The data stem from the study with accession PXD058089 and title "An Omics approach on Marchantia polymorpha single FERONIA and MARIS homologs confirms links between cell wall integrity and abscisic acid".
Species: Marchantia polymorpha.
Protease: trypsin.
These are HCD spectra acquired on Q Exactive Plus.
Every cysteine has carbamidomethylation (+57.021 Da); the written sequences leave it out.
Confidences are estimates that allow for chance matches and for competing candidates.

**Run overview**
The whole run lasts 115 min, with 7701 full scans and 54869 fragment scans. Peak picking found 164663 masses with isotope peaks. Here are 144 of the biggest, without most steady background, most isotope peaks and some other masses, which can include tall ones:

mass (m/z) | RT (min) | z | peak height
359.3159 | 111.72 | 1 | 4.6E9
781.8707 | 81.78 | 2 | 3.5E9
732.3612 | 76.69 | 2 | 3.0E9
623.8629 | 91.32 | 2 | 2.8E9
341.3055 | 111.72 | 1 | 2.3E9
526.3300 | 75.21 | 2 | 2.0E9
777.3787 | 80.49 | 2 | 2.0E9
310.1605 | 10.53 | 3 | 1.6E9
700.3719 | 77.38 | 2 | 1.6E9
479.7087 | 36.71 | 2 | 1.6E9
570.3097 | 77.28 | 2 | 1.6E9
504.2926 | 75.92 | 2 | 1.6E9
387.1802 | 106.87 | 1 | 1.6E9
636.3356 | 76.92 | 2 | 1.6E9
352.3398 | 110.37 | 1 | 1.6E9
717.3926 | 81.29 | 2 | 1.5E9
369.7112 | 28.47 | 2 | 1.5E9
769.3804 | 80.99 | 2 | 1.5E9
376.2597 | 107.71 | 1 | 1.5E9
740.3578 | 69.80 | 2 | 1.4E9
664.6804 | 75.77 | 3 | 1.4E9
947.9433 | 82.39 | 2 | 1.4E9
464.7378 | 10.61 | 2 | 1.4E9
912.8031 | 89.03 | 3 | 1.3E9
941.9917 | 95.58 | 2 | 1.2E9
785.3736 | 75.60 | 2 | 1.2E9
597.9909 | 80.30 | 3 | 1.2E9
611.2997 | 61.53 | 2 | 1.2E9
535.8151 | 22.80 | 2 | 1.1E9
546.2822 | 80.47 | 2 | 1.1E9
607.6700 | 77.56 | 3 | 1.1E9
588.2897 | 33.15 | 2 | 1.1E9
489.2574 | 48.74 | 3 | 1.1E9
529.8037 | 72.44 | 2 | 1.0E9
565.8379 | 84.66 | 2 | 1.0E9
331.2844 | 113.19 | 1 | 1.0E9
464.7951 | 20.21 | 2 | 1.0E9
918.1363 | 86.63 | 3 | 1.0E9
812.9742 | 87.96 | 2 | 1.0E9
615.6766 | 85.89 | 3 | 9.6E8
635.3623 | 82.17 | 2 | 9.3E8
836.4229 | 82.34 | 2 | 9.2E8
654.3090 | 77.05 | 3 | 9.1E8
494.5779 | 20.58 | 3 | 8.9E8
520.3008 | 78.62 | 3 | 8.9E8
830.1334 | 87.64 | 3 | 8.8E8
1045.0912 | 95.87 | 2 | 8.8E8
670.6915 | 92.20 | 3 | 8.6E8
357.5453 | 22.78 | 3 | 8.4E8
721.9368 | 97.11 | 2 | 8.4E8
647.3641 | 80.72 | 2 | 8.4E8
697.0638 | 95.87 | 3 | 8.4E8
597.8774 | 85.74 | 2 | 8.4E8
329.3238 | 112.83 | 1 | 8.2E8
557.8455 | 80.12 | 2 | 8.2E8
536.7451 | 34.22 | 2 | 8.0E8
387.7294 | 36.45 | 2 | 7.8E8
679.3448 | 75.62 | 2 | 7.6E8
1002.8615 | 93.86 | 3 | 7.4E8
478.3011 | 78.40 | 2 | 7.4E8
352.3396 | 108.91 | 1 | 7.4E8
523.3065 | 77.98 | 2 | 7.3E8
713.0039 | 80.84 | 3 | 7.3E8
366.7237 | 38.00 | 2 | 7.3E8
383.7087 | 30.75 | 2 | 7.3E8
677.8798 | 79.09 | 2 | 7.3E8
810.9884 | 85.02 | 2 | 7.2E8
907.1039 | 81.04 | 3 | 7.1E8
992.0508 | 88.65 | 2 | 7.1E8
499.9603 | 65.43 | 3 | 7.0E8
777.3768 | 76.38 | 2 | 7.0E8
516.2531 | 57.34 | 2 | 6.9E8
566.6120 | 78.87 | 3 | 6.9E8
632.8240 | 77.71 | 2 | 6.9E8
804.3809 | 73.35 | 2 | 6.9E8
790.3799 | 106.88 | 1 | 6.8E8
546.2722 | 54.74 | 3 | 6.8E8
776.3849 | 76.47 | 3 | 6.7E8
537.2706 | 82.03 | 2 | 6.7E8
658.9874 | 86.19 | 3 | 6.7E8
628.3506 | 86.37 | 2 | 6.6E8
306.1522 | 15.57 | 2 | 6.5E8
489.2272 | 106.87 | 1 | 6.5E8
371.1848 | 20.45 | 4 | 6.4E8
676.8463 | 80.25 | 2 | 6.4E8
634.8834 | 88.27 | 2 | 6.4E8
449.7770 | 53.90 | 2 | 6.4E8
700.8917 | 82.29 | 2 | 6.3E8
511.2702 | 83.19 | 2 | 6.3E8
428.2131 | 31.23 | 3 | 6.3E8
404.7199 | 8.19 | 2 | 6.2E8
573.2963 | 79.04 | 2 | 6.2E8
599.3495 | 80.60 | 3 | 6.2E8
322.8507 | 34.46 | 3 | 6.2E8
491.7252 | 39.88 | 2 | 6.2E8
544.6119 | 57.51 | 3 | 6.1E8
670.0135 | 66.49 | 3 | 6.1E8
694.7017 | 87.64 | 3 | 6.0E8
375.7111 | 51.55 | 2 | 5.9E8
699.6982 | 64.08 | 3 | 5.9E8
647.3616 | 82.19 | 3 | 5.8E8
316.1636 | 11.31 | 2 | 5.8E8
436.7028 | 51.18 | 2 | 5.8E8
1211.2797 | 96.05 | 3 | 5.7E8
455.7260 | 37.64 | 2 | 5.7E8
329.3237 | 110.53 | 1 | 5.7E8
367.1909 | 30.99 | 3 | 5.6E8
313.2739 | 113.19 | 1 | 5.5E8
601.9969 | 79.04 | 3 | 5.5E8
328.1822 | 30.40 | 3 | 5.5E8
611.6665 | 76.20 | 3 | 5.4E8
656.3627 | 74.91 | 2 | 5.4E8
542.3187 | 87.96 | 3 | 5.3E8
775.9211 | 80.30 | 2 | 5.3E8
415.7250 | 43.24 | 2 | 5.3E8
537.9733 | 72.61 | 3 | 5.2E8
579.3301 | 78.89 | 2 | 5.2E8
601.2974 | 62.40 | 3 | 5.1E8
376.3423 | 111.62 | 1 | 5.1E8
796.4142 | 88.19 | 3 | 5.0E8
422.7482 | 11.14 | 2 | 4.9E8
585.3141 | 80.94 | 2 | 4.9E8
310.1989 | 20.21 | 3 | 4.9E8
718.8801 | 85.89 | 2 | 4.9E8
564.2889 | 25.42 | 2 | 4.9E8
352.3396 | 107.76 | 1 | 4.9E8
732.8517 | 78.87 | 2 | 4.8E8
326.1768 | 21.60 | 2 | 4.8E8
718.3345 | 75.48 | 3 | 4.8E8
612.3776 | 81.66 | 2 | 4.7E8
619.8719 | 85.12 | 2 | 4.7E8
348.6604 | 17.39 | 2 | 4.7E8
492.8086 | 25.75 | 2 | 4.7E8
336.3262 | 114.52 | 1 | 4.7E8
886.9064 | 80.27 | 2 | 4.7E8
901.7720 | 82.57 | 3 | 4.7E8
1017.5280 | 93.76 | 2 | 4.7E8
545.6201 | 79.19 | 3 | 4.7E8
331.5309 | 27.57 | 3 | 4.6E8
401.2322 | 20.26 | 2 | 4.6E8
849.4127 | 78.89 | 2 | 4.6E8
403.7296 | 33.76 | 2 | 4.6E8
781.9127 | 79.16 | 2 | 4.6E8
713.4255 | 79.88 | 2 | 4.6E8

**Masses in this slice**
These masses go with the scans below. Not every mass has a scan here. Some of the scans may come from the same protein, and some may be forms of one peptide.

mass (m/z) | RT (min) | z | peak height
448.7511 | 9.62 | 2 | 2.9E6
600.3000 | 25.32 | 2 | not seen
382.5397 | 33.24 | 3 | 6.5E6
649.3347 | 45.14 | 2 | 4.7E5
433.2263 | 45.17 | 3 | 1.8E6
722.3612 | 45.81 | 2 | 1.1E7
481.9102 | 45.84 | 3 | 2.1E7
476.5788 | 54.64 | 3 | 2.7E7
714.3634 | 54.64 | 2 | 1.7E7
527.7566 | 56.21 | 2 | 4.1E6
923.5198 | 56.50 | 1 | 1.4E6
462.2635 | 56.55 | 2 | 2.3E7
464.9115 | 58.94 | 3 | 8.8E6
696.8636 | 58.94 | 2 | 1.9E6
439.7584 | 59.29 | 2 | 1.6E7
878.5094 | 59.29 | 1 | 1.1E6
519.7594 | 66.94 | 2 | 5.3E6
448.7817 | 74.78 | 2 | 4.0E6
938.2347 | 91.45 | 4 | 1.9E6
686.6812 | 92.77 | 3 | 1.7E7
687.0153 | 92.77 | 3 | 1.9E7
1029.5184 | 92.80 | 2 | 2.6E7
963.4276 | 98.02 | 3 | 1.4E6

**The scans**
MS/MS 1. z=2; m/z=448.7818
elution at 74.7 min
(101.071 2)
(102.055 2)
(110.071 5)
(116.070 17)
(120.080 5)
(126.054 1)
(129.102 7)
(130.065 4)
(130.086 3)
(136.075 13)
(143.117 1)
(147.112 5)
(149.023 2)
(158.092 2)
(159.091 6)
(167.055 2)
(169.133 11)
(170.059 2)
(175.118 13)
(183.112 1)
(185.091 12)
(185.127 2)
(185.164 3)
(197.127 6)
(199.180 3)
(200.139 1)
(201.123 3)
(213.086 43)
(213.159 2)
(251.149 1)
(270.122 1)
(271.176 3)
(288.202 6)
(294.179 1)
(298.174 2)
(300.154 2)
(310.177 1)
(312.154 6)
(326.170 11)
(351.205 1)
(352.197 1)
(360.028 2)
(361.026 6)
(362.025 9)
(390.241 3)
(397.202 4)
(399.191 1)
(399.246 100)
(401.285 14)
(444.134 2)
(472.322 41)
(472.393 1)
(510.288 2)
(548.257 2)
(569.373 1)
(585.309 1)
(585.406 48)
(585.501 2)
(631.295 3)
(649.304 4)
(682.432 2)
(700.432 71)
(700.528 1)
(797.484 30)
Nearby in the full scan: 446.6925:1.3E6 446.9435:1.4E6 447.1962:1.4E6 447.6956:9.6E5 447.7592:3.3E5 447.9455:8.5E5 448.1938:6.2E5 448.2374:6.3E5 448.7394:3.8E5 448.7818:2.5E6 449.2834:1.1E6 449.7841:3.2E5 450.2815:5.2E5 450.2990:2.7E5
Candidate peptides:
1. VPDIAILR	0.99
Assigned peaks: {"y1-NH3": 158.092, "a2": 169.133, "y1": 175.118, "int(PD-CO)": 185.091, "int(IA)": 185.127, "b2": 197.127, "int(PD)": 213.086, "y2-NH3": 271.176, "y2": 288.202, "int(DIA)": 300.154, "b3": 312.154, "int(PDI)": 326.170, "y7-H2O++": 390.241, "y7++": 399.246, "y3": 401.285, "y4": 472.322, "int(PDIAI)": 510.288, "y5": 585.406, "y6": 700.432, "y7": 797.484}

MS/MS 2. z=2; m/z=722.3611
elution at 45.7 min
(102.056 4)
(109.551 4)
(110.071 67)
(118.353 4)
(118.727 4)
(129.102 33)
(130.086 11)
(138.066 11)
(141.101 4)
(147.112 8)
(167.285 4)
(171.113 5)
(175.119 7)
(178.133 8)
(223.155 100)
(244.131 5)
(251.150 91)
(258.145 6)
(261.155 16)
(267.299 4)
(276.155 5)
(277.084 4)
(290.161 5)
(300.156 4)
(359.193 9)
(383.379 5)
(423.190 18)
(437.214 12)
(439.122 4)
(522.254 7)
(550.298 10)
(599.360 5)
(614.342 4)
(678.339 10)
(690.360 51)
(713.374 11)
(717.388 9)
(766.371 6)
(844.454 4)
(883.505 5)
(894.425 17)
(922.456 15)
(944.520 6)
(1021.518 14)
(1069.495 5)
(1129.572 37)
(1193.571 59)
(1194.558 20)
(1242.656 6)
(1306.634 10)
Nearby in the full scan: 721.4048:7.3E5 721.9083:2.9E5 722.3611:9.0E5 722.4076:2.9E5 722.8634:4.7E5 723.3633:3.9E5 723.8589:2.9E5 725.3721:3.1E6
Candidate peptides:
1. HIGELSEGVVM[+15.9949]EK	0.99
Assigned peaks: {"H immonium": 110.071, "y1-H2O": 129.102, "y1-NH3": 130.086, "y1": 147.112, "int(IG)": 171.113, "a2": 223.155, "b2": 251.150, "y2-H2O": 258.145, "y2": 276.155, "int(M[+15.9949]E)": 277.084, "b3-H2O": 290.161, "int(IGE)": 300.156, "y3-CH4SO": 359.193, "y3": 423.190, "b4": 437.214, "y4": 522.254, "b5": 550.298, "y6": 678.339, "parent-CH4SO++": 690.360, "b7": 766.371, "y8": 894.425, "b9": 922.456, "b10": 1021.518, "y11-CH4SO": 1129.572, "y11": 1193.571, "y12-CH4SO": 1242.656}

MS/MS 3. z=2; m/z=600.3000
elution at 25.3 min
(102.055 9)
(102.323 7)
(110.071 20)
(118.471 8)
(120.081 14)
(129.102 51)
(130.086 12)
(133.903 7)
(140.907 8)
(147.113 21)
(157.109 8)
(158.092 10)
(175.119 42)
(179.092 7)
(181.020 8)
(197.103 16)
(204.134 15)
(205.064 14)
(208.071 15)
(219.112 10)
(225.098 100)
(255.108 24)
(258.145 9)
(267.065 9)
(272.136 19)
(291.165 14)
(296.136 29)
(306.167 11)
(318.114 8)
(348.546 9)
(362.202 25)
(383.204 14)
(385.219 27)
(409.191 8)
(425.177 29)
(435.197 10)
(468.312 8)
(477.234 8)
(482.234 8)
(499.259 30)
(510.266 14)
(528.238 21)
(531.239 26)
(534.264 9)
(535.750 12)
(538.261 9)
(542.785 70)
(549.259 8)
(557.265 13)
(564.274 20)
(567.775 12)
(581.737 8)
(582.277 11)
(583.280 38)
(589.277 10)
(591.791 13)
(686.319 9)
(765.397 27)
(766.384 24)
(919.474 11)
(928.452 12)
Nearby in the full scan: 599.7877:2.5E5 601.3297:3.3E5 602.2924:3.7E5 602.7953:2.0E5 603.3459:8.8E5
Candidate peptides:
1. DRYPGPPQGGR	0.85
Assigned peaks: {"y1-H2O": 157.109, "y1-NH3": 158.092, "y1": 175.119, "b2-NH3": 255.108, "b2": 272.136, "y6++": 306.167, "y8++": 383.204, "b3": 435.197, "y10-NH3++": 534.264, "y10++": 542.785, "b5": 589.277, "parent-NH3++": 591.791, "b6": 686.319, "y8": 765.397, "y9": 928.452}

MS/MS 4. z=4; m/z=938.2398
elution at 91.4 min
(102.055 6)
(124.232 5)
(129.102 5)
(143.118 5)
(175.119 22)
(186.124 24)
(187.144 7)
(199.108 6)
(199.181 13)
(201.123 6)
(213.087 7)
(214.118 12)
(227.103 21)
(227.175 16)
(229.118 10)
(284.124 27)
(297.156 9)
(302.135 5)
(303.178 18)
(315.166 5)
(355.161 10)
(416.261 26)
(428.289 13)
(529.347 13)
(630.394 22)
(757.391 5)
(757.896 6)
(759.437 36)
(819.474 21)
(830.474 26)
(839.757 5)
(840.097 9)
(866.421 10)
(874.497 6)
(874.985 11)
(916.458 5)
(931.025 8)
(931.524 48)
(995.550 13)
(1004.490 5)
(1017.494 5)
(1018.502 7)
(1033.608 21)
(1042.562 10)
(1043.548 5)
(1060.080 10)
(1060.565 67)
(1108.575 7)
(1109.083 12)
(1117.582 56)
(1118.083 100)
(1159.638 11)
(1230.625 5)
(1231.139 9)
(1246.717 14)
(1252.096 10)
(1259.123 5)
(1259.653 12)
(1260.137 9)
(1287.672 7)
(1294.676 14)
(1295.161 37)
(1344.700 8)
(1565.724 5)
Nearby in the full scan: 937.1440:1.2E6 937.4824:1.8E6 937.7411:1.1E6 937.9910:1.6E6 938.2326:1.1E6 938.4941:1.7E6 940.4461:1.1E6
Candidate peptides:
1. IIISDKPLREPVEEQLEEDPEGAVETAETILQR as its M+3 isotope	0.99
Assigned peaks: {"E immonium": 102.055, "y1": 175.119, "int(EP-CO)": 199.108, "a2": 199.181, "int(IS)": 201.123, "int(DP)": 213.087, "int(EP)": 227.103, "b2": 227.175, "int(VE)": 229.118, "int(PEG)": 284.124, "int(ETA)": 302.135, "y2": 303.178, "int(PEGA)": 355.161, "y3": 416.261, "y4": 529.347, "y5": 630.394, "y14++": 757.391, "y14++ 13C": 757.896, "y6": 759.437, "y7": 830.474, "b22+++": 839.757, "b22+++ 13C": 840.097, "b16++": 931.025, "y8": 931.524, "b17++": 995.550, "y9-H2O": 1042.562, "y9-NH3": 1043.548, "b18++": 1060.080, "y9": 1060.565, "b19-H2O++": 1108.575, "b19-NH3++": 1109.083, "b19++": 1117.582, "b19++ 13C": 1118.083, "y10": 1159.638, "b21++": 1230.625}

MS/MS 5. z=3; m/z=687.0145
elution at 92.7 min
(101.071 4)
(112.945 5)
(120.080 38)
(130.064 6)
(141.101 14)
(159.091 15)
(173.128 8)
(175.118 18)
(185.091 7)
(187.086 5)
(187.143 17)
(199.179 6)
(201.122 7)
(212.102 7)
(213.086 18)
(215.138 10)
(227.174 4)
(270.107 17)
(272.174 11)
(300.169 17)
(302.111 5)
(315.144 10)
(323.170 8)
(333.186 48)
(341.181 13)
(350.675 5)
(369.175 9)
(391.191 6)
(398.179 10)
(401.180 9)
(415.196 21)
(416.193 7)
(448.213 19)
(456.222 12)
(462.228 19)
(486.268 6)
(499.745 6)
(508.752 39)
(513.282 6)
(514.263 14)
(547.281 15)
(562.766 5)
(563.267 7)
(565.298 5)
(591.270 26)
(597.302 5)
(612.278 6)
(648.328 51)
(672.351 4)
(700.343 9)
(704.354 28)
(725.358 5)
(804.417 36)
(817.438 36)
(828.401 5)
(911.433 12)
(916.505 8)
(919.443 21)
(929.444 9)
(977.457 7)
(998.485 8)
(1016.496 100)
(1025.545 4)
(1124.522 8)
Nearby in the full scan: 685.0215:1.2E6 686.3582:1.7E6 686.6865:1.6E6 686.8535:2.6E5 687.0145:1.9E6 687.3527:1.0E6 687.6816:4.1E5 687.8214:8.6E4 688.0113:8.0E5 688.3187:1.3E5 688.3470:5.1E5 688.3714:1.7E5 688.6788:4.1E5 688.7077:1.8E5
Candidate peptides:
1. LWDVWQTLPDGVTVDGTR as its M+1 isotope	0.99
Assigned peaks: {"Q immonium": 101.071, "W immonium": 159.091, "int(VT-CO)": 173.128, "y1": 175.118, "int(PD-CO)": 185.091, "int(TL-CO)": 187.143, "int(VT)": 201.122, "int(PD)": 213.086, "int(TL)": 215.138, "int(PDG)": 270.107, "a2": 272.174, "b2": 300.169, "int(WD)": 302.111, "int(WQ)": 315.144, "y3": 333.186, "int(PDGV)": 369.175, "int(WQT-H2O)": 398.179, "int(WDV)": 401.180, "b3": 415.196, "int(WQT)": 416.193, "y4": 448.213, "a4": 486.268, "y10-H2O++": 499.745, "y10++": 508.752, "b4": 514.263, "y5": 547.281, "y11++": 565.298, "y6": 648.328, "a5": 672.351, "b5": 700.343, "y8": 804.417, "b6": 828.401, "b7-H2O": 911.433, "y9": 919.443, "b7": 929.444, "y10-H2O": 998.485, "y10": 1016.496}

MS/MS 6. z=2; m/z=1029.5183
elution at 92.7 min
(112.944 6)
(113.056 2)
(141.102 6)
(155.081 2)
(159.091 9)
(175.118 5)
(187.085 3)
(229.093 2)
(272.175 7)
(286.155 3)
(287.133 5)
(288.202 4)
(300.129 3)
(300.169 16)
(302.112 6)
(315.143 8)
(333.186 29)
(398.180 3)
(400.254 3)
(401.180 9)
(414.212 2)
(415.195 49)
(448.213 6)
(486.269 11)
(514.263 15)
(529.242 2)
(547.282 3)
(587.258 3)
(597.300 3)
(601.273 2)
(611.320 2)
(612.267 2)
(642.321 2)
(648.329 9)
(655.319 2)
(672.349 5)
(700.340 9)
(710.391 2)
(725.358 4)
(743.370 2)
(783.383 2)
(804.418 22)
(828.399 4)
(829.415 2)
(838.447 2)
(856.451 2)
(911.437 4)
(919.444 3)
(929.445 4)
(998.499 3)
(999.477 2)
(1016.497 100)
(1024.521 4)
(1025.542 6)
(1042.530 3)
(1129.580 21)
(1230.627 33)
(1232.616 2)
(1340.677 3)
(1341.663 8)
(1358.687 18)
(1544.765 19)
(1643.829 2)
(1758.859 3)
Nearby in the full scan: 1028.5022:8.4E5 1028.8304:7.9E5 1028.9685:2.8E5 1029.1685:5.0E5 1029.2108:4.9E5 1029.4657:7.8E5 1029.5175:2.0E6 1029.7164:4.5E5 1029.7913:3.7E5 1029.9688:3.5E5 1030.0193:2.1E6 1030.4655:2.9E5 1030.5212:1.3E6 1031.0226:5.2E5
Candidate peptides:
1. LWDVWQTLPDGVTVDGTR	0.99
Assigned peaks: {"W immonium": 159.091, "y1": 175.118, "a2": 272.175, "int(VW)": 286.155, "b2": 300.169, "int(WD)": 302.112, "int(WQ)": 315.143, "y3": 333.186, "int(WDV)": 401.180, "int(VWQ)": 414.212, "b3": 415.195, "y4": 448.213, "a4": 486.269, "b4": 514.263, "int(DVWQ)": 529.242, "y5": 547.282, "int(WDVW)": 587.258, "y6": 648.329, "a5": 672.349, "b5": 700.340, "y8": 804.418, "b6": 828.399, "b7-H2O": 911.437, "y9": 919.444, "b7": 929.445, "y10-NH3": 999.477, "y10": 1016.497, "b8-H2O": 1024.521, "b8": 1042.530, "y11": 1129.580, "y12": 1230.627, "y13-H2O": 1340.677, "y13-NH3": 1341.663, "y13": 1358.687, "y14": 1544.765, "y15": 1643.829, "y16": 1758.859}

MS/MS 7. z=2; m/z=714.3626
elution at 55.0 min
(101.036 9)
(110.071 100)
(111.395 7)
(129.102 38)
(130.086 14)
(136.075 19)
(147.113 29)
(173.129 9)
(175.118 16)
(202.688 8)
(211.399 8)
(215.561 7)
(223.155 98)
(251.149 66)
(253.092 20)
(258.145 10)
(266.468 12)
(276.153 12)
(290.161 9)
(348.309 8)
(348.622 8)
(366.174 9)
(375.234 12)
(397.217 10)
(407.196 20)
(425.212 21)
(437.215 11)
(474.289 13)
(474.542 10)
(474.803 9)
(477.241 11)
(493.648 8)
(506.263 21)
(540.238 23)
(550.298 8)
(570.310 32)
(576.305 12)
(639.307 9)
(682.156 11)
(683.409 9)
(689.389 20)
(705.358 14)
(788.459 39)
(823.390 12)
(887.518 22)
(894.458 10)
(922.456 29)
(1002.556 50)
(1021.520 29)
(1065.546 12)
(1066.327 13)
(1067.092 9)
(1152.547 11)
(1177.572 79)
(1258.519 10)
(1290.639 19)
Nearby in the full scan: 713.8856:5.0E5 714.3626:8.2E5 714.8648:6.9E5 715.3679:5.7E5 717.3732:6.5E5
Compared with scan 2, this peptide measures about 16.00 Da lighter. Recurring here: that scan's b2, b4, b5, b9, b10, y1 and y2. Moved by the same mass: that scan's y3 to 407.196, y4 to 506.263, y11 to 1177.572.
Candidate peptides:
1. HIGELSEGVVMEK	0.99
Assigned peaks: {"H immonium": 110.071, "y1-H2O": 129.102, "y1-NH3": 130.086, "y1": 147.113, "a2": 223.155, "b2": 251.149, "y2-H2O": 258.145, "y2": 276.153, "b3-H2O": 290.161, "y3": 407.196, "b4": 437.215, "y4": 506.263, "b5": 550.298, "parent-H2O++": 705.358, "b8": 823.390, "a9": 894.458, "b9": 922.456, "b10": 1021.520, "y11": 1177.572, "y12": 1290.639}

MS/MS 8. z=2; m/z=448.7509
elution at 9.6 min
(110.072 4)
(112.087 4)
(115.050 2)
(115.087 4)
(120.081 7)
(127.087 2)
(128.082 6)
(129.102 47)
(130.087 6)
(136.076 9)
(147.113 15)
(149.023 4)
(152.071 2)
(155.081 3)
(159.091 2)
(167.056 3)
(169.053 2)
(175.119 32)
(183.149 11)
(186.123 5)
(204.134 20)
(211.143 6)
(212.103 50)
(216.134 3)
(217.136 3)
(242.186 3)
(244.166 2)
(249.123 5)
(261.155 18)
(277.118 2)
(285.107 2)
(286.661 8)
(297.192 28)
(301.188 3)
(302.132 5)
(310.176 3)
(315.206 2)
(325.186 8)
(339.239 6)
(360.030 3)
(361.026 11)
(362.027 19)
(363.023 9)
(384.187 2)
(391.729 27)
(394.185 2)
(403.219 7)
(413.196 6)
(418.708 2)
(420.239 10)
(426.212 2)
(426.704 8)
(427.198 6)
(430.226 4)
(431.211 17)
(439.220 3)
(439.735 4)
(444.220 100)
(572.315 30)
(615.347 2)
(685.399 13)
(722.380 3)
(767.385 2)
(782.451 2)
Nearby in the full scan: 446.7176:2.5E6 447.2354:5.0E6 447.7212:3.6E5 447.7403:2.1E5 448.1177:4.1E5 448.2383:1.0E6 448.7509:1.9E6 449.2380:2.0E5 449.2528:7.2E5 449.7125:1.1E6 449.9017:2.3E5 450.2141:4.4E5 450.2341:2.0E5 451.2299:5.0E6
Candidate peptides:
1. GGPLKPGDR	0.99
Assigned peaks: {"R-NH3 immonium": 112.087, "b2": 115.050, "int(GP-CO)": 127.087, "int(GP)": 155.081, "y1": 175.119, "int(PL-CO)": 183.149, "int(PL)": 211.143, "b3": 212.103, "int(LK)": 242.186, "y5++": 286.661, "a4": 297.192, "b4": 325.186, "int(PLK)": 339.239, "y7++": 391.729, "y8++": 420.239, "y4-H2O": 426.212, "y4-NH3": 427.198, "y4": 444.220, "y5": 572.315, "y6": 685.399, "b8": 722.380, "y7": 782.451}

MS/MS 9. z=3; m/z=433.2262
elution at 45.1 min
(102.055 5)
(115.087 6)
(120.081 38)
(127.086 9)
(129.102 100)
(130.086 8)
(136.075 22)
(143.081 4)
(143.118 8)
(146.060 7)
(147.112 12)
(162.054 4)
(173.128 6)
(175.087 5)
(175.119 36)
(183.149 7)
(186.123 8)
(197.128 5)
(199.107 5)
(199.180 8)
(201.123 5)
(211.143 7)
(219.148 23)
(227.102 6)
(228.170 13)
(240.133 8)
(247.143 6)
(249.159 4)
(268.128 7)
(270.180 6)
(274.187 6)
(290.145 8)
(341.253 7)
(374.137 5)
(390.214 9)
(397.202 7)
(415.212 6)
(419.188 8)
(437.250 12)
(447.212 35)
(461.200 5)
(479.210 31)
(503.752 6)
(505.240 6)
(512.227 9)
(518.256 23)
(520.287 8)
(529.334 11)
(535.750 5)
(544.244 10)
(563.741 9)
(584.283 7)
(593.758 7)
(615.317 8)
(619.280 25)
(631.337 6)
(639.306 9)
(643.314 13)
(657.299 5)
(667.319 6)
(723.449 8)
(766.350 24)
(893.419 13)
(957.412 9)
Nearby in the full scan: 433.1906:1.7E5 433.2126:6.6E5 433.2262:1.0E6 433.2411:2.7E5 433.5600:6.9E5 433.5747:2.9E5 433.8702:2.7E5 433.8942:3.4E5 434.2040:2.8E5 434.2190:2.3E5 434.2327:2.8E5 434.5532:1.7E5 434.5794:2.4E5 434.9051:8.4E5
Candidate peptides:
1. VKIPEM[+15.9949]M[+15.9949]YVR	0.99
Assigned peaks: {"E immonium": 102.055, "Y immonium": 136.075, "y1": 175.119, "b2-NH3": 211.143, "b2": 228.170, "y2": 274.187, "b3": 341.253, "int(PEM[+15.9949])": 374.137, "y3": 437.250, "y7-CH4SO++": 447.212, "y7++": 479.210, "y8-CH4SO++": 503.752, "y4-CH4SO": 520.287, "y8++": 535.750, "y4": 584.283, "y5-CH4SO": 667.319, "y7-CH4SO": 893.419, "y7": 957.412}
Apparently also in the isolation window: VFNDGWK (2+), giving y1 147.112, b2 247.143, y3 390.214, y4 505.240, y5 619.280, y6 766.350

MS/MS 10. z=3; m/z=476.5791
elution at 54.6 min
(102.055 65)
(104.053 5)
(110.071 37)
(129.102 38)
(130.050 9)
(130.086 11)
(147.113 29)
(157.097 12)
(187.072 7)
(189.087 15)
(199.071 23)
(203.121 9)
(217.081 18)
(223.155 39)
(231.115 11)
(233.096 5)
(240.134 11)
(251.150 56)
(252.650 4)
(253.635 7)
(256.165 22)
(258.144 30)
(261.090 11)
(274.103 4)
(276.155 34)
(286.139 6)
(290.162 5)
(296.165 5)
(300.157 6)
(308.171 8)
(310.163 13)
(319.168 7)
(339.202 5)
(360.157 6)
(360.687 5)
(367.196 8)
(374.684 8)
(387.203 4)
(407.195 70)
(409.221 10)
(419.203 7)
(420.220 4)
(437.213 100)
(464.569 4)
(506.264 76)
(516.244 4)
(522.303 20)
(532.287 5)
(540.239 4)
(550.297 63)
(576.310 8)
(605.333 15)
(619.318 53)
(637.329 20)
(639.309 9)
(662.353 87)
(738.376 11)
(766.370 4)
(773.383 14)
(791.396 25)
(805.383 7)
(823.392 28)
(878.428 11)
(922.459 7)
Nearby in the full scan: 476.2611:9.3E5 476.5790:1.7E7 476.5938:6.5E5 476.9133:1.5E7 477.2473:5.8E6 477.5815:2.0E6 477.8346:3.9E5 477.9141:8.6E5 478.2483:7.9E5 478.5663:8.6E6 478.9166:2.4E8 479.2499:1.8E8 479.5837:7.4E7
The same neutral mass as scan 7, in a different charge state and at about the same time. Recurring here: that scan's b4, b5, b8, b9, y1, y2, y3 and y4.
Candidate peptides:
1. HIGELSEGVVMEK	0.99
Assigned peaks: {"E immonium": 102.055, "M immonium": 104.053, "H immonium": 110.071, "y1-H2O": 129.102, "y1-NH3": 130.086, "y1": 147.113, "int(GV)": 157.097, "int(GE)": 187.072, "int(SE-CO)": 189.087, "int(SE-H2O)": 199.071, "int(VM-CO)": 203.121, "int(SE)": 217.081, "a2": 223.155, "int(VM)": 231.115, "int(ME-CO)": 233.096, "b2": 251.150, "y4++": 253.635, "int(GVV)": 256.165, "y2-H2O": 258.144, "int(ME)": 261.090, "int(SEG)": 274.103, "y2": 276.155, "int(EGV)": 286.139, "b3-H2O": 290.162, "int(IGE)": 300.157, "b3": 308.171, "b6-H2O++": 310.163, "b6++": 319.168, "int(VME)": 360.157, "b7-H2O++": 374.684, "int(GVVM)": 387.203, "y3": 407.195, "a4": 409.221, "b4-H2O": 419.203, "b4": 437.213, "y4": 506.264, "a5": 522.303, "b5-H2O": 532.287, "b5": 550.297, "y5": 605.333, "b6-H2O": 619.318, "b6": 637.329, "y6": 662.353, "b7": 766.370, "y7-H2O": 773.383, "y7": 791.396, "b8-H2O": 805.383, "b8": 823.392, "y8": 878.428, "b9": 922.459}
Apparently also in the isolation window: SSIHDVVLVGGSTR (3+), giving y4 420.220, b5 540.239, y6 576.310, b6 639.309, b7 738.376

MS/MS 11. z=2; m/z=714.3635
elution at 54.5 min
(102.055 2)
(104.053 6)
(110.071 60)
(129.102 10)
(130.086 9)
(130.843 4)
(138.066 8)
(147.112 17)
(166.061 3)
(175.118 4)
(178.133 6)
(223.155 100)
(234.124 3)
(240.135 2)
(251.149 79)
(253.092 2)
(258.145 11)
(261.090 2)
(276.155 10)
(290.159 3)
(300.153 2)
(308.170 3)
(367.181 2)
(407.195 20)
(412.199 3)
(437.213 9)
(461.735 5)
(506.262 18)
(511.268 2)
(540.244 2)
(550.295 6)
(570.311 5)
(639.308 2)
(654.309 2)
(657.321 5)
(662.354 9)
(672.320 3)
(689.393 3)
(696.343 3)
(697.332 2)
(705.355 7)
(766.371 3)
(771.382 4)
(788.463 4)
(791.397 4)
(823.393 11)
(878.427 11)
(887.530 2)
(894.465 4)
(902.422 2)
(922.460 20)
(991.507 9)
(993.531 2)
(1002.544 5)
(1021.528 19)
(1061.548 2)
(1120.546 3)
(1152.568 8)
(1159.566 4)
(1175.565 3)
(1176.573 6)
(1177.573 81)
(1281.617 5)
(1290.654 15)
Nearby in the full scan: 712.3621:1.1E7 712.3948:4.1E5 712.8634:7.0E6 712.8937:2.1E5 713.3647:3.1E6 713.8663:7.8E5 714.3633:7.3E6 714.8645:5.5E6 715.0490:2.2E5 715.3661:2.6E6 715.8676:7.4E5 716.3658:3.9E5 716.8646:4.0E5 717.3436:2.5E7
Same precursor as scan 7. Recurring here: scan 7's b9, b10, y1, y2, y3, y4, y11 and y12.
Candidate peptides:
1. HIGELSEGVVMEK	0.99
Assigned peaks: {"E immonium": 102.055, "M immonium": 104.053, "H immonium": 110.071, "y1-H2O": 129.102, "y1-NH3": 130.086, "y1": 147.112, "a2": 223.155, "b2": 251.149, "y2-H2O": 258.145, "int(ME)": 261.090, "y2": 276.155, "b3-H2O": 290.159, "int(IGE)": 300.153, "b3": 308.170, "y3": 407.195, "b8++": 412.199, "b4": 437.213, "b9++": 461.735, "y4": 506.262, "b10++": 511.268, "b5": 550.295, "y6": 662.354, "parent-H2O++": 705.355, "b7": 766.371, "y7": 791.397, "b8": 823.393, "y8": 878.427, "a9": 894.465, "b9": 922.460, "y9": 991.507, "a10": 993.531, "b10": 1021.528, "y10": 1120.546, "b11": 1152.568, "y11-H2O": 1159.566, "y11": 1177.573, "b12": 1281.617, "y12": 1290.654}

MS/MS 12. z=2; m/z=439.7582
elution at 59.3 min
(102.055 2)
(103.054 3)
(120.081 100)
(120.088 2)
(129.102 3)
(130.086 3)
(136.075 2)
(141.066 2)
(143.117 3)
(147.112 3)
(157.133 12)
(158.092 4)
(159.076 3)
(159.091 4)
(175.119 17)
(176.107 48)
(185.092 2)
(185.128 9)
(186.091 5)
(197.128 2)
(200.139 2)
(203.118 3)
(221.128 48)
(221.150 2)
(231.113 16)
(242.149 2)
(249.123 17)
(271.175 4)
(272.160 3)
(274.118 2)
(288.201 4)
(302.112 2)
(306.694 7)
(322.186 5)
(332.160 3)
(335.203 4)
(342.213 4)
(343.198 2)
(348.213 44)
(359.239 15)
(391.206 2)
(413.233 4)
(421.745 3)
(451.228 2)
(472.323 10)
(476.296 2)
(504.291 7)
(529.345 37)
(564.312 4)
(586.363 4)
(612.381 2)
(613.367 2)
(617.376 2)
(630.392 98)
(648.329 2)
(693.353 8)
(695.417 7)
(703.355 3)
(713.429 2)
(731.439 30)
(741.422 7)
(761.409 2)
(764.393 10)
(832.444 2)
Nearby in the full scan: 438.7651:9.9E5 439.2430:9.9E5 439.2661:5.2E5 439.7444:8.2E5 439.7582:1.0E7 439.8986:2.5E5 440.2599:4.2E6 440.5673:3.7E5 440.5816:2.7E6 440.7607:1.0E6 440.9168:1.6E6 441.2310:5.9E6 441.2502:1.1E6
Candidate peptides:
1. FTTGLALR	0.99
Assigned peaks: {"F immonium": 120.081, "int(TG-H2O)": 141.066, "int(LA-CO)": 157.133, "y1-NH3": 158.092, "int(TG)": 159.076, "y1": 175.119, "int(LA)": 185.128, "a2": 221.128, "b2-H2O": 231.113, "int(GLA)": 242.149, "b2": 249.123, "y2-NH3": 271.175, "int(TGL)": 272.160, "y2": 288.201, "y6-H2O++": 306.694, "b3-H2O": 332.160, "y3-NH3": 342.213, "int(TGLA)": 343.198, "y3": 359.239, "y4": 472.323, "y5": 529.345, "y6-H2O": 612.381, "y6-NH3": 613.367, "y6": 630.392, "y7-H2O": 713.429, "y7": 731.439}

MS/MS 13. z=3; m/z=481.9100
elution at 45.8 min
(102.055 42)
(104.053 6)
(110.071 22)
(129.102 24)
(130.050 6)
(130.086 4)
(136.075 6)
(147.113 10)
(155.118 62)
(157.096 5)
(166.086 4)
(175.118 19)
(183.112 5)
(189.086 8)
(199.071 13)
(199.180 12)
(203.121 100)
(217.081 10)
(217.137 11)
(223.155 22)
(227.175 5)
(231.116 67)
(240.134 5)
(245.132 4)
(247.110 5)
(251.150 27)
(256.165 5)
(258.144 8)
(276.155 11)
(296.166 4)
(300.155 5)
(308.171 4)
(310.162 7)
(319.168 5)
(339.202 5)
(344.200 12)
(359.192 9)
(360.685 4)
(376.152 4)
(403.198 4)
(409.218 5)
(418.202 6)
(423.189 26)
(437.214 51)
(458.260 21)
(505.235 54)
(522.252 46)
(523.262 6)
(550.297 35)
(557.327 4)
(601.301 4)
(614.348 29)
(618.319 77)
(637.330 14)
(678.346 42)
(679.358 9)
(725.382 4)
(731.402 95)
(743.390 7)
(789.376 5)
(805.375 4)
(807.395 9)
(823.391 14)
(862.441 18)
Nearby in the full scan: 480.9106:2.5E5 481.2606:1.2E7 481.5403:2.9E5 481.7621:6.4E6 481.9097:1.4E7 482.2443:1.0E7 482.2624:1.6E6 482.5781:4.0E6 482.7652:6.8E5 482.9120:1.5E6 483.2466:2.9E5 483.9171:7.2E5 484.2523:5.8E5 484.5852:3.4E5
Same neutral mass as scan 2, in a different charge state and at about the same time. Shared peaks include scan 2's b2, b4, b5, y1, y2, y3 and y6.
Candidate peptides:
1. HIGELSEGVVM[+15.9949]EK	0.99
Assigned peaks: {"E immonium": 102.055, "M immonium": 104.053, "H immonium": 110.071, "y1-H2O": 129.102, "y1-NH3": 130.086, "y1": 147.113, "a2": 223.155, "b2": 251.150, "int(GVV)": 256.165, "y2-H2O": 258.144, "y2": 276.155, "int(IGE)": 300.155, "b3": 308.171, "b6-H2O++": 310.162, "b6++": 319.168, "y3-CH4SO": 359.192, "int(VM[+15.9949]E)": 376.152, "b8-H2O++": 403.198, "a4": 409.218, "y3": 423.189, "b4": 437.214, "y4-CH4SO": 458.260, "y4-NH3": 505.235, "b5": 550.297, "y5-CH4SO": 557.327, "y6-CH4SO": 614.348, "b6": 637.330, "y6": 678.346, "y7-CH4SO": 743.390, "y7-H2O": 789.376, "b8-H2O": 805.375, "y7": 807.395, "b8": 823.391}

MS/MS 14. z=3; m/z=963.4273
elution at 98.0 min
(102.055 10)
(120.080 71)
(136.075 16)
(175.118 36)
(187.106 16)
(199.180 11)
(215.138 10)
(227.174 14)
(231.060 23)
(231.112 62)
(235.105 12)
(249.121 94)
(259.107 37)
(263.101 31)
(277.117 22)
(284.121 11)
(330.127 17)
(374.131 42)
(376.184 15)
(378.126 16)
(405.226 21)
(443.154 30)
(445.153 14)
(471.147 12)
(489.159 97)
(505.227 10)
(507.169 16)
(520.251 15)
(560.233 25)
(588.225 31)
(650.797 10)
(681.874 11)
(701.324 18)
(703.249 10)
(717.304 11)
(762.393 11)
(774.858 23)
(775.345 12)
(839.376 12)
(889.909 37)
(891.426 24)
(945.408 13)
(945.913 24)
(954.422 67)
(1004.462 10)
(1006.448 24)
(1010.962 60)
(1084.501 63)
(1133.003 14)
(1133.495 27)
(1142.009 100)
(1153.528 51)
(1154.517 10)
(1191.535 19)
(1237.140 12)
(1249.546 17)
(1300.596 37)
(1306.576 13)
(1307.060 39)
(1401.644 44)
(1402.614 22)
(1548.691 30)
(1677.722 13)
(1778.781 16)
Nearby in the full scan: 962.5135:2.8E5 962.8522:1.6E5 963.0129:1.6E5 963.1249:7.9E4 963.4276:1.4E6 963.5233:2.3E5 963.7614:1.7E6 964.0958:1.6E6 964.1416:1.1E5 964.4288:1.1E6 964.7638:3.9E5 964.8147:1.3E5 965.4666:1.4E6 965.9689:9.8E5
Candidate peptides:
1. EFDDVDFLETEFTFFDENKDMVR	0.99
Assigned peaks: {"a1": 102.055, "F immonium": 120.080, "y1": 175.118, "int(DD)": 231.060, "int(FD-CO)": 235.105, "a2": 249.121, "b2-H2O": 259.107, "int(FD)": 263.101, "b2": 277.117, "int(DDV)": 330.127, "b3-H2O": 374.131, "int(DFL)": 376.184, "int(FDD)": 378.126, "y3": 405.226, "int(DDVD)": 445.153, "b4-H2O": 489.159, "int(DFLE)": 505.227, "b4": 507.169, "y4": 520.251, "b5-H2O": 588.225, "y10++": 650.797, "y11++": 701.324, "b6-H2O": 703.249, "y6": 762.393, "y12++": 774.858, "y13++": 839.376, "y14++": 889.909, "y7": 891.426, "y15-H2O++": 945.408, "y15-NH3++": 945.913, "y15++": 954.422, "y8": 1006.448, "y16++": 1010.962, "y17++": 1084.501, "y18-H2O++": 1133.003, "y18-NH3++": 1133.495, "y18++": 1142.009, "y9": 1153.528, "y19++": 1191.535, "y10": 1300.596, "y21++": 1306.576, "y11": 1401.644, "y12": 1548.691, "y13": 1677.722, "y14": 1778.781}

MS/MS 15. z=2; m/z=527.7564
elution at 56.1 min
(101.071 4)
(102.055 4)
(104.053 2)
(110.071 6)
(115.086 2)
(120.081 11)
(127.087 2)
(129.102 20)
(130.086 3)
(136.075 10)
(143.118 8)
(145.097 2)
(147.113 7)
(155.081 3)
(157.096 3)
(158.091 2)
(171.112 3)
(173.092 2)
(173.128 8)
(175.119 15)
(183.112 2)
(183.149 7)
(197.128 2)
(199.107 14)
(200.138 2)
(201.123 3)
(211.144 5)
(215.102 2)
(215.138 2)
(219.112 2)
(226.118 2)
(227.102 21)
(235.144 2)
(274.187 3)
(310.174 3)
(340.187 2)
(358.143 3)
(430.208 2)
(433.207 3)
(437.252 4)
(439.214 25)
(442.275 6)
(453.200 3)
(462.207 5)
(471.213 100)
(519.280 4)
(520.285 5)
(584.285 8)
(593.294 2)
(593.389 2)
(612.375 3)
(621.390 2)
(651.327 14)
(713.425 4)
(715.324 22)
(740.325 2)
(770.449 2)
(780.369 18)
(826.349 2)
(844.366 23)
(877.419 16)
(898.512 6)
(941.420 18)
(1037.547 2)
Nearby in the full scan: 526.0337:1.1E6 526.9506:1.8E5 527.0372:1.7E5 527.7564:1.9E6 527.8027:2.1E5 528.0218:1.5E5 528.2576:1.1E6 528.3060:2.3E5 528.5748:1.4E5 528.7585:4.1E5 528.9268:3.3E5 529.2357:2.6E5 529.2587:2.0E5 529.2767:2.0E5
Against scan 9, the neutral mass is about 243.16 Da lighter. The peaks in common include that scan's y1, y2, y3 and y4.
Candidate peptides:
1. IPEMM[+15.9949]YVR	0.98
Assigned peaks: {"E immonium": 102.055, "M immonium": 104.053, "Y immonium": 136.075, "y1-NH3": 158.091, "y1": 175.119, "a2": 183.149, "int(PE-CO)": 199.107, "b2": 211.144, "int(PE)": 227.102, "y2": 274.187, "b3": 340.187, "int(PEM)": 358.143, "y3": 437.252, "y7-CH4SO++": 439.214, "y7-H2O++": 462.207, "y7++": 471.213, "y4-CH4SO": 520.285, "y4": 584.285, "y5-CH4SO": 651.327, "y5": 715.324, "y6-CH4SO": 780.369, "y6": 844.366, "y7-CH4SO": 877.419, "y7": 941.420}

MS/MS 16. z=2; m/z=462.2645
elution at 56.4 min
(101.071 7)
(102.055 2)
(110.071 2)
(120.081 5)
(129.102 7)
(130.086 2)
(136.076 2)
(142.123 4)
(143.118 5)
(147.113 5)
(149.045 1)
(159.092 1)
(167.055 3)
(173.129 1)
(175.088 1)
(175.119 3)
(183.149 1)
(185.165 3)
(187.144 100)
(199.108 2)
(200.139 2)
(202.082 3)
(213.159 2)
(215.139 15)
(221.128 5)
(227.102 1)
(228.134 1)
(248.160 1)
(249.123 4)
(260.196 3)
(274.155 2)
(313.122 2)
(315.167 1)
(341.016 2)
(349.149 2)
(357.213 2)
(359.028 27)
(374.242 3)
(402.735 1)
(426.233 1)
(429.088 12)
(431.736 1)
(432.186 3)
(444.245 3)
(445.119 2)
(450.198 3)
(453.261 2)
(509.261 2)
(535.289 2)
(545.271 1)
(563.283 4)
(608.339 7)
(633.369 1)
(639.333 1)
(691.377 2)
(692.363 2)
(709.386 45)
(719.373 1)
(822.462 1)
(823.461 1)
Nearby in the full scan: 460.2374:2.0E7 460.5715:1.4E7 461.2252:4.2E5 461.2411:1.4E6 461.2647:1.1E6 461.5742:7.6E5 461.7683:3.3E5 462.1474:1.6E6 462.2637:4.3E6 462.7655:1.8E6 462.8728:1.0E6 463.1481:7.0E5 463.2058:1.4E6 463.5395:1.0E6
Candidate peptides:
1. TITFSNLK	0.99
Assigned peaks: {"F immonium": 120.081, "y1-H2O": 129.102, "y1-NH3": 130.086, "y1": 147.113, "a2": 187.144, "int(NL-CO)": 200.139, "int(SN)": 202.082, "b2": 215.139, "int(TF-CO)": 221.128, "int(NL)": 228.134, "int(TF)": 249.123, "y2": 260.196, "int(SNL)": 315.167, "int(FSN)": 349.149, "y3-NH3": 357.213, "y3": 374.242, "y7-H2O++": 402.735, "y4-NH3": 444.245, "int(TFSN)": 450.198, "parent-H2O++": 453.261, "y5": 608.339, "y6-H2O": 691.377, "y6-NH3": 692.363, "y6": 709.386}

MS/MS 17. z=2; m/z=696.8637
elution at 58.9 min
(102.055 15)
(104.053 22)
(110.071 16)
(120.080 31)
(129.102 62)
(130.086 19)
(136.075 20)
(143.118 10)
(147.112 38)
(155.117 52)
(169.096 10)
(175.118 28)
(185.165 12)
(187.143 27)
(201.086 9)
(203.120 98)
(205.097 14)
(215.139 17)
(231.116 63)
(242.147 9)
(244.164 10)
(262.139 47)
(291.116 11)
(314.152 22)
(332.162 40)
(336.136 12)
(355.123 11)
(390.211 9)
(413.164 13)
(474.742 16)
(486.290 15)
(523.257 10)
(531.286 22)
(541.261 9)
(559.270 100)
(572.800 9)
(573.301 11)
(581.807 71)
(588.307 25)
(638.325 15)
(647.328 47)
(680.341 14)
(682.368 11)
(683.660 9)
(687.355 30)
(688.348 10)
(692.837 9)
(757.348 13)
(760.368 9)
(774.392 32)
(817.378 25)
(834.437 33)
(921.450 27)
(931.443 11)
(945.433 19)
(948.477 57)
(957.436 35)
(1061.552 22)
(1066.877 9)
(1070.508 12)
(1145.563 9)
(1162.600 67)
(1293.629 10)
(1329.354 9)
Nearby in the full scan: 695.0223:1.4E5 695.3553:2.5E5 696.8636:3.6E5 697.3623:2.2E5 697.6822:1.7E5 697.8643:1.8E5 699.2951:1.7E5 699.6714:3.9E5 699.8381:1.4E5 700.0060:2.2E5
Candidate peptides:
1. VMTLNFKPAEDK	0.99
Assigned peaks: {"E immonium": 102.055, "M immonium": 104.053, "F immonium": 120.080, "y1-H2O": 129.102, "y1-NH3": 130.086, "y1": 147.112, "int(PA)": 169.096, "int(TL-CO)": 187.143, "int(AE)": 201.086, "a2": 203.120, "int(TL)": 215.139, "b2": 231.116, "y2": 262.139, "b3-H2O": 314.152, "b3": 332.162, "int(NFK)": 390.211, "int(PAED)": 413.164, "y8++": 474.742, "y9++": 531.286, "y5-H2O": 541.261, "y5": 559.270, "y10-H2O++": 572.800, "y10-NH3++": 573.301, "y10++": 581.807, "y11-H2O++": 638.325, "y11++": 647.328, "y6": 687.355, "parent-NH3++": 688.348, "y7": 834.437, "y8-NH3": 931.443, "y8": 948.477, "y9": 1061.552, "y10": 1162.600, "y11": 1293.629}

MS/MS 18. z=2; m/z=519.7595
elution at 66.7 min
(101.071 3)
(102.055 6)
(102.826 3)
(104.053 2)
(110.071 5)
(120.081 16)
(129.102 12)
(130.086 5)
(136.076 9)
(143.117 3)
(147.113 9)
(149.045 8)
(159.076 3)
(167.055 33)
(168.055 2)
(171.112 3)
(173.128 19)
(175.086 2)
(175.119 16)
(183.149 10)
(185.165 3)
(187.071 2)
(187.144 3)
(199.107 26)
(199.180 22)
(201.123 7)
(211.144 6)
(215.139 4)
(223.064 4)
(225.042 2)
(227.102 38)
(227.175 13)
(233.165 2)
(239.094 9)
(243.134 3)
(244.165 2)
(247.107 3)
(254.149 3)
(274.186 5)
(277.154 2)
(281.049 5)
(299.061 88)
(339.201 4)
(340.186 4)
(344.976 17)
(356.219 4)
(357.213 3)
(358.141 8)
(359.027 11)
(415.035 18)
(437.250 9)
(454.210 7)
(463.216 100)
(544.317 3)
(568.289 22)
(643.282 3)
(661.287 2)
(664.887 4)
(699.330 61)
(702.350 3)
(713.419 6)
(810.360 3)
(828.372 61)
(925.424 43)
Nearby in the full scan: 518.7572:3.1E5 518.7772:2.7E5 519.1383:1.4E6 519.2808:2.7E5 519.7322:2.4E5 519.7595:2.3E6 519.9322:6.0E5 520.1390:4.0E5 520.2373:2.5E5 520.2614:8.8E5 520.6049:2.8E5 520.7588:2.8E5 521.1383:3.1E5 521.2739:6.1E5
Against scan 15, the neutral mass is about 15.99 Da lighter. The peaks in common include scan 15's b2, b3, y1, y2 and y3. Shifted by that mass, divided by the ion's charge: that scan's y4 to 568.289, y5 to 699.330, y6 to 828.372, y7 to 925.424, y7++ to 463.216.
Candidate peptides:
1. IPEMMYVR	0.99
Assigned peaks: {"E immonium": 102.055, "M immonium": 104.053, "Y immonium": 136.076, "y1": 175.119, "a2": 183.149, "int(PE-CO)": 199.107, "b2": 211.144, "int(PE)": 227.102, "y2": 274.186, "b3": 340.186, "int(PEM)": 358.141, "y3": 437.250, "y7-H2O++": 454.210, "y7++": 463.216, "y4": 568.289, "y5": 699.330, "y6-H2O": 810.360, "y6": 828.372, "y7": 925.424}

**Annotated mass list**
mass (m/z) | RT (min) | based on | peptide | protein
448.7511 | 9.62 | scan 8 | GGPLKPGDR | Phosphoinositide phospholipase C (A0A176W1V0)
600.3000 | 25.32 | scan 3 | DRYPGPPQGGR | RRM domain-containing protein (A0AAF6AWD2)
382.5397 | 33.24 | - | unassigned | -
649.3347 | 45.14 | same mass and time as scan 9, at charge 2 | VKIPEM[+15.9949]M[+15.9949]YVR | Tyrosinase copper-binding domain-containing protein (A0AAF6BJQ2)
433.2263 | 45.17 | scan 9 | VKIPEM[+15.9949]M[+15.9949]YVR | Tyrosinase copper-binding domain-containing protein (A0AAF6BJQ2)
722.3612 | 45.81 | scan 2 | HIGELSEGVVM[+15.9949]EK | Tyrosinase copper-binding domain-containing protein (A0AAF6BJQ2)
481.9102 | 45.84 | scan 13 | HIGELSEGVVM[+15.9949]EK | Tyrosinase copper-binding domain-containing protein (A0AAF6BJQ2)
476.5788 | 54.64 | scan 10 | HIGELSEGVVMEK | Tyrosinase copper-binding domain-containing protein (A0AAF6BJQ2)
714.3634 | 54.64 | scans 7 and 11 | HIGELSEGVVMEK | Tyrosinase copper-binding domain-containing protein (A0AAF6BJQ2)
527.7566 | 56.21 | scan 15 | IPEMM[+15.9949]YVR | Tyrosinase copper-binding domain-containing protein (A0AAF6BJQ2)
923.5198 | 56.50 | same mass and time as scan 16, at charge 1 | TITFSNLK | Tyrosinase copper-binding domain-containing protein (A0AAF6BJQ2)
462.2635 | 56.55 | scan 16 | TITFSNLK | Tyrosinase copper-binding domain-containing protein (A0AAF6BJQ2)
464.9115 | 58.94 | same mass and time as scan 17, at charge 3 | VMTLNFKPAEDK | Tyrosinase copper-binding domain-containing protein (A0AAF6BJQ2)
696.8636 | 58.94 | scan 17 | VMTLNFKPAEDK | Tyrosinase copper-binding domain-containing protein (A0AAF6BJQ2)
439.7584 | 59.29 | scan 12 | FTTGLALR | Tyrosinase copper-binding domain-containing protein (A0AAF6BJQ2)
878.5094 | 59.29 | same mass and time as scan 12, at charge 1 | FTTGLALR | Tyrosinase copper-binding domain-containing protein (A0AAF6BJQ2)
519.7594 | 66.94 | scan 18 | IPEMMYVR | Tyrosinase copper-binding domain-containing protein (A0AAF6BJQ2)
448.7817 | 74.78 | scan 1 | VPDIAILR | Phosphoinositide phospholipase C (A0A176W1V0)
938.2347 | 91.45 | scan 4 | IIISDKPLREPVEEQLEEDPEGAVETAETILQR as its M+3 isotope | Phosphoinositide phospholipase C (A0A176W1V0)
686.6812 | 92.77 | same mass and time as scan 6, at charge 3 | LWDVWQTLPDGVTVDGTR | Tyrosinase copper-binding domain-containing protein (A0AAF6BJQ2)
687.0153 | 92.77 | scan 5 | LWDVWQTLPDGVTVDGTR as its M+1 isotope | Tyrosinase copper-binding domain-containing protein (A0AAF6BJQ2)
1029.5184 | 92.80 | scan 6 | LWDVWQTLPDGVTVDGTR | Tyrosinase copper-binding domain-containing protein (A0AAF6BJQ2)
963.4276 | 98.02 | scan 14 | EFDDVDFLETEFTFFDENKDMVR | Tyrosinase copper-binding domain-containing protein (A0AAF6BJQ2)

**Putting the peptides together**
- Scans 1, 4 and 8: 3 peptides of Phosphoinositide phospholipase C (AXG93_815s1270, A0A176W1V0). These scans cover residues 411-443, 511-519 and 692-699 of its 764 residues.
- Scans 2, 5, 6, 7, 9, 10, 11, 12, 13, 14, 15, 16, 17 and 18: 8 peptides of Tyrosinase copper-binding domain-containing protein (Mp_5g18380, A0AAF6BJQ2). These scans cover residues 242-253, 357-374, 378-400, 487-509, 566-573 and 600-607 of its 611 residues.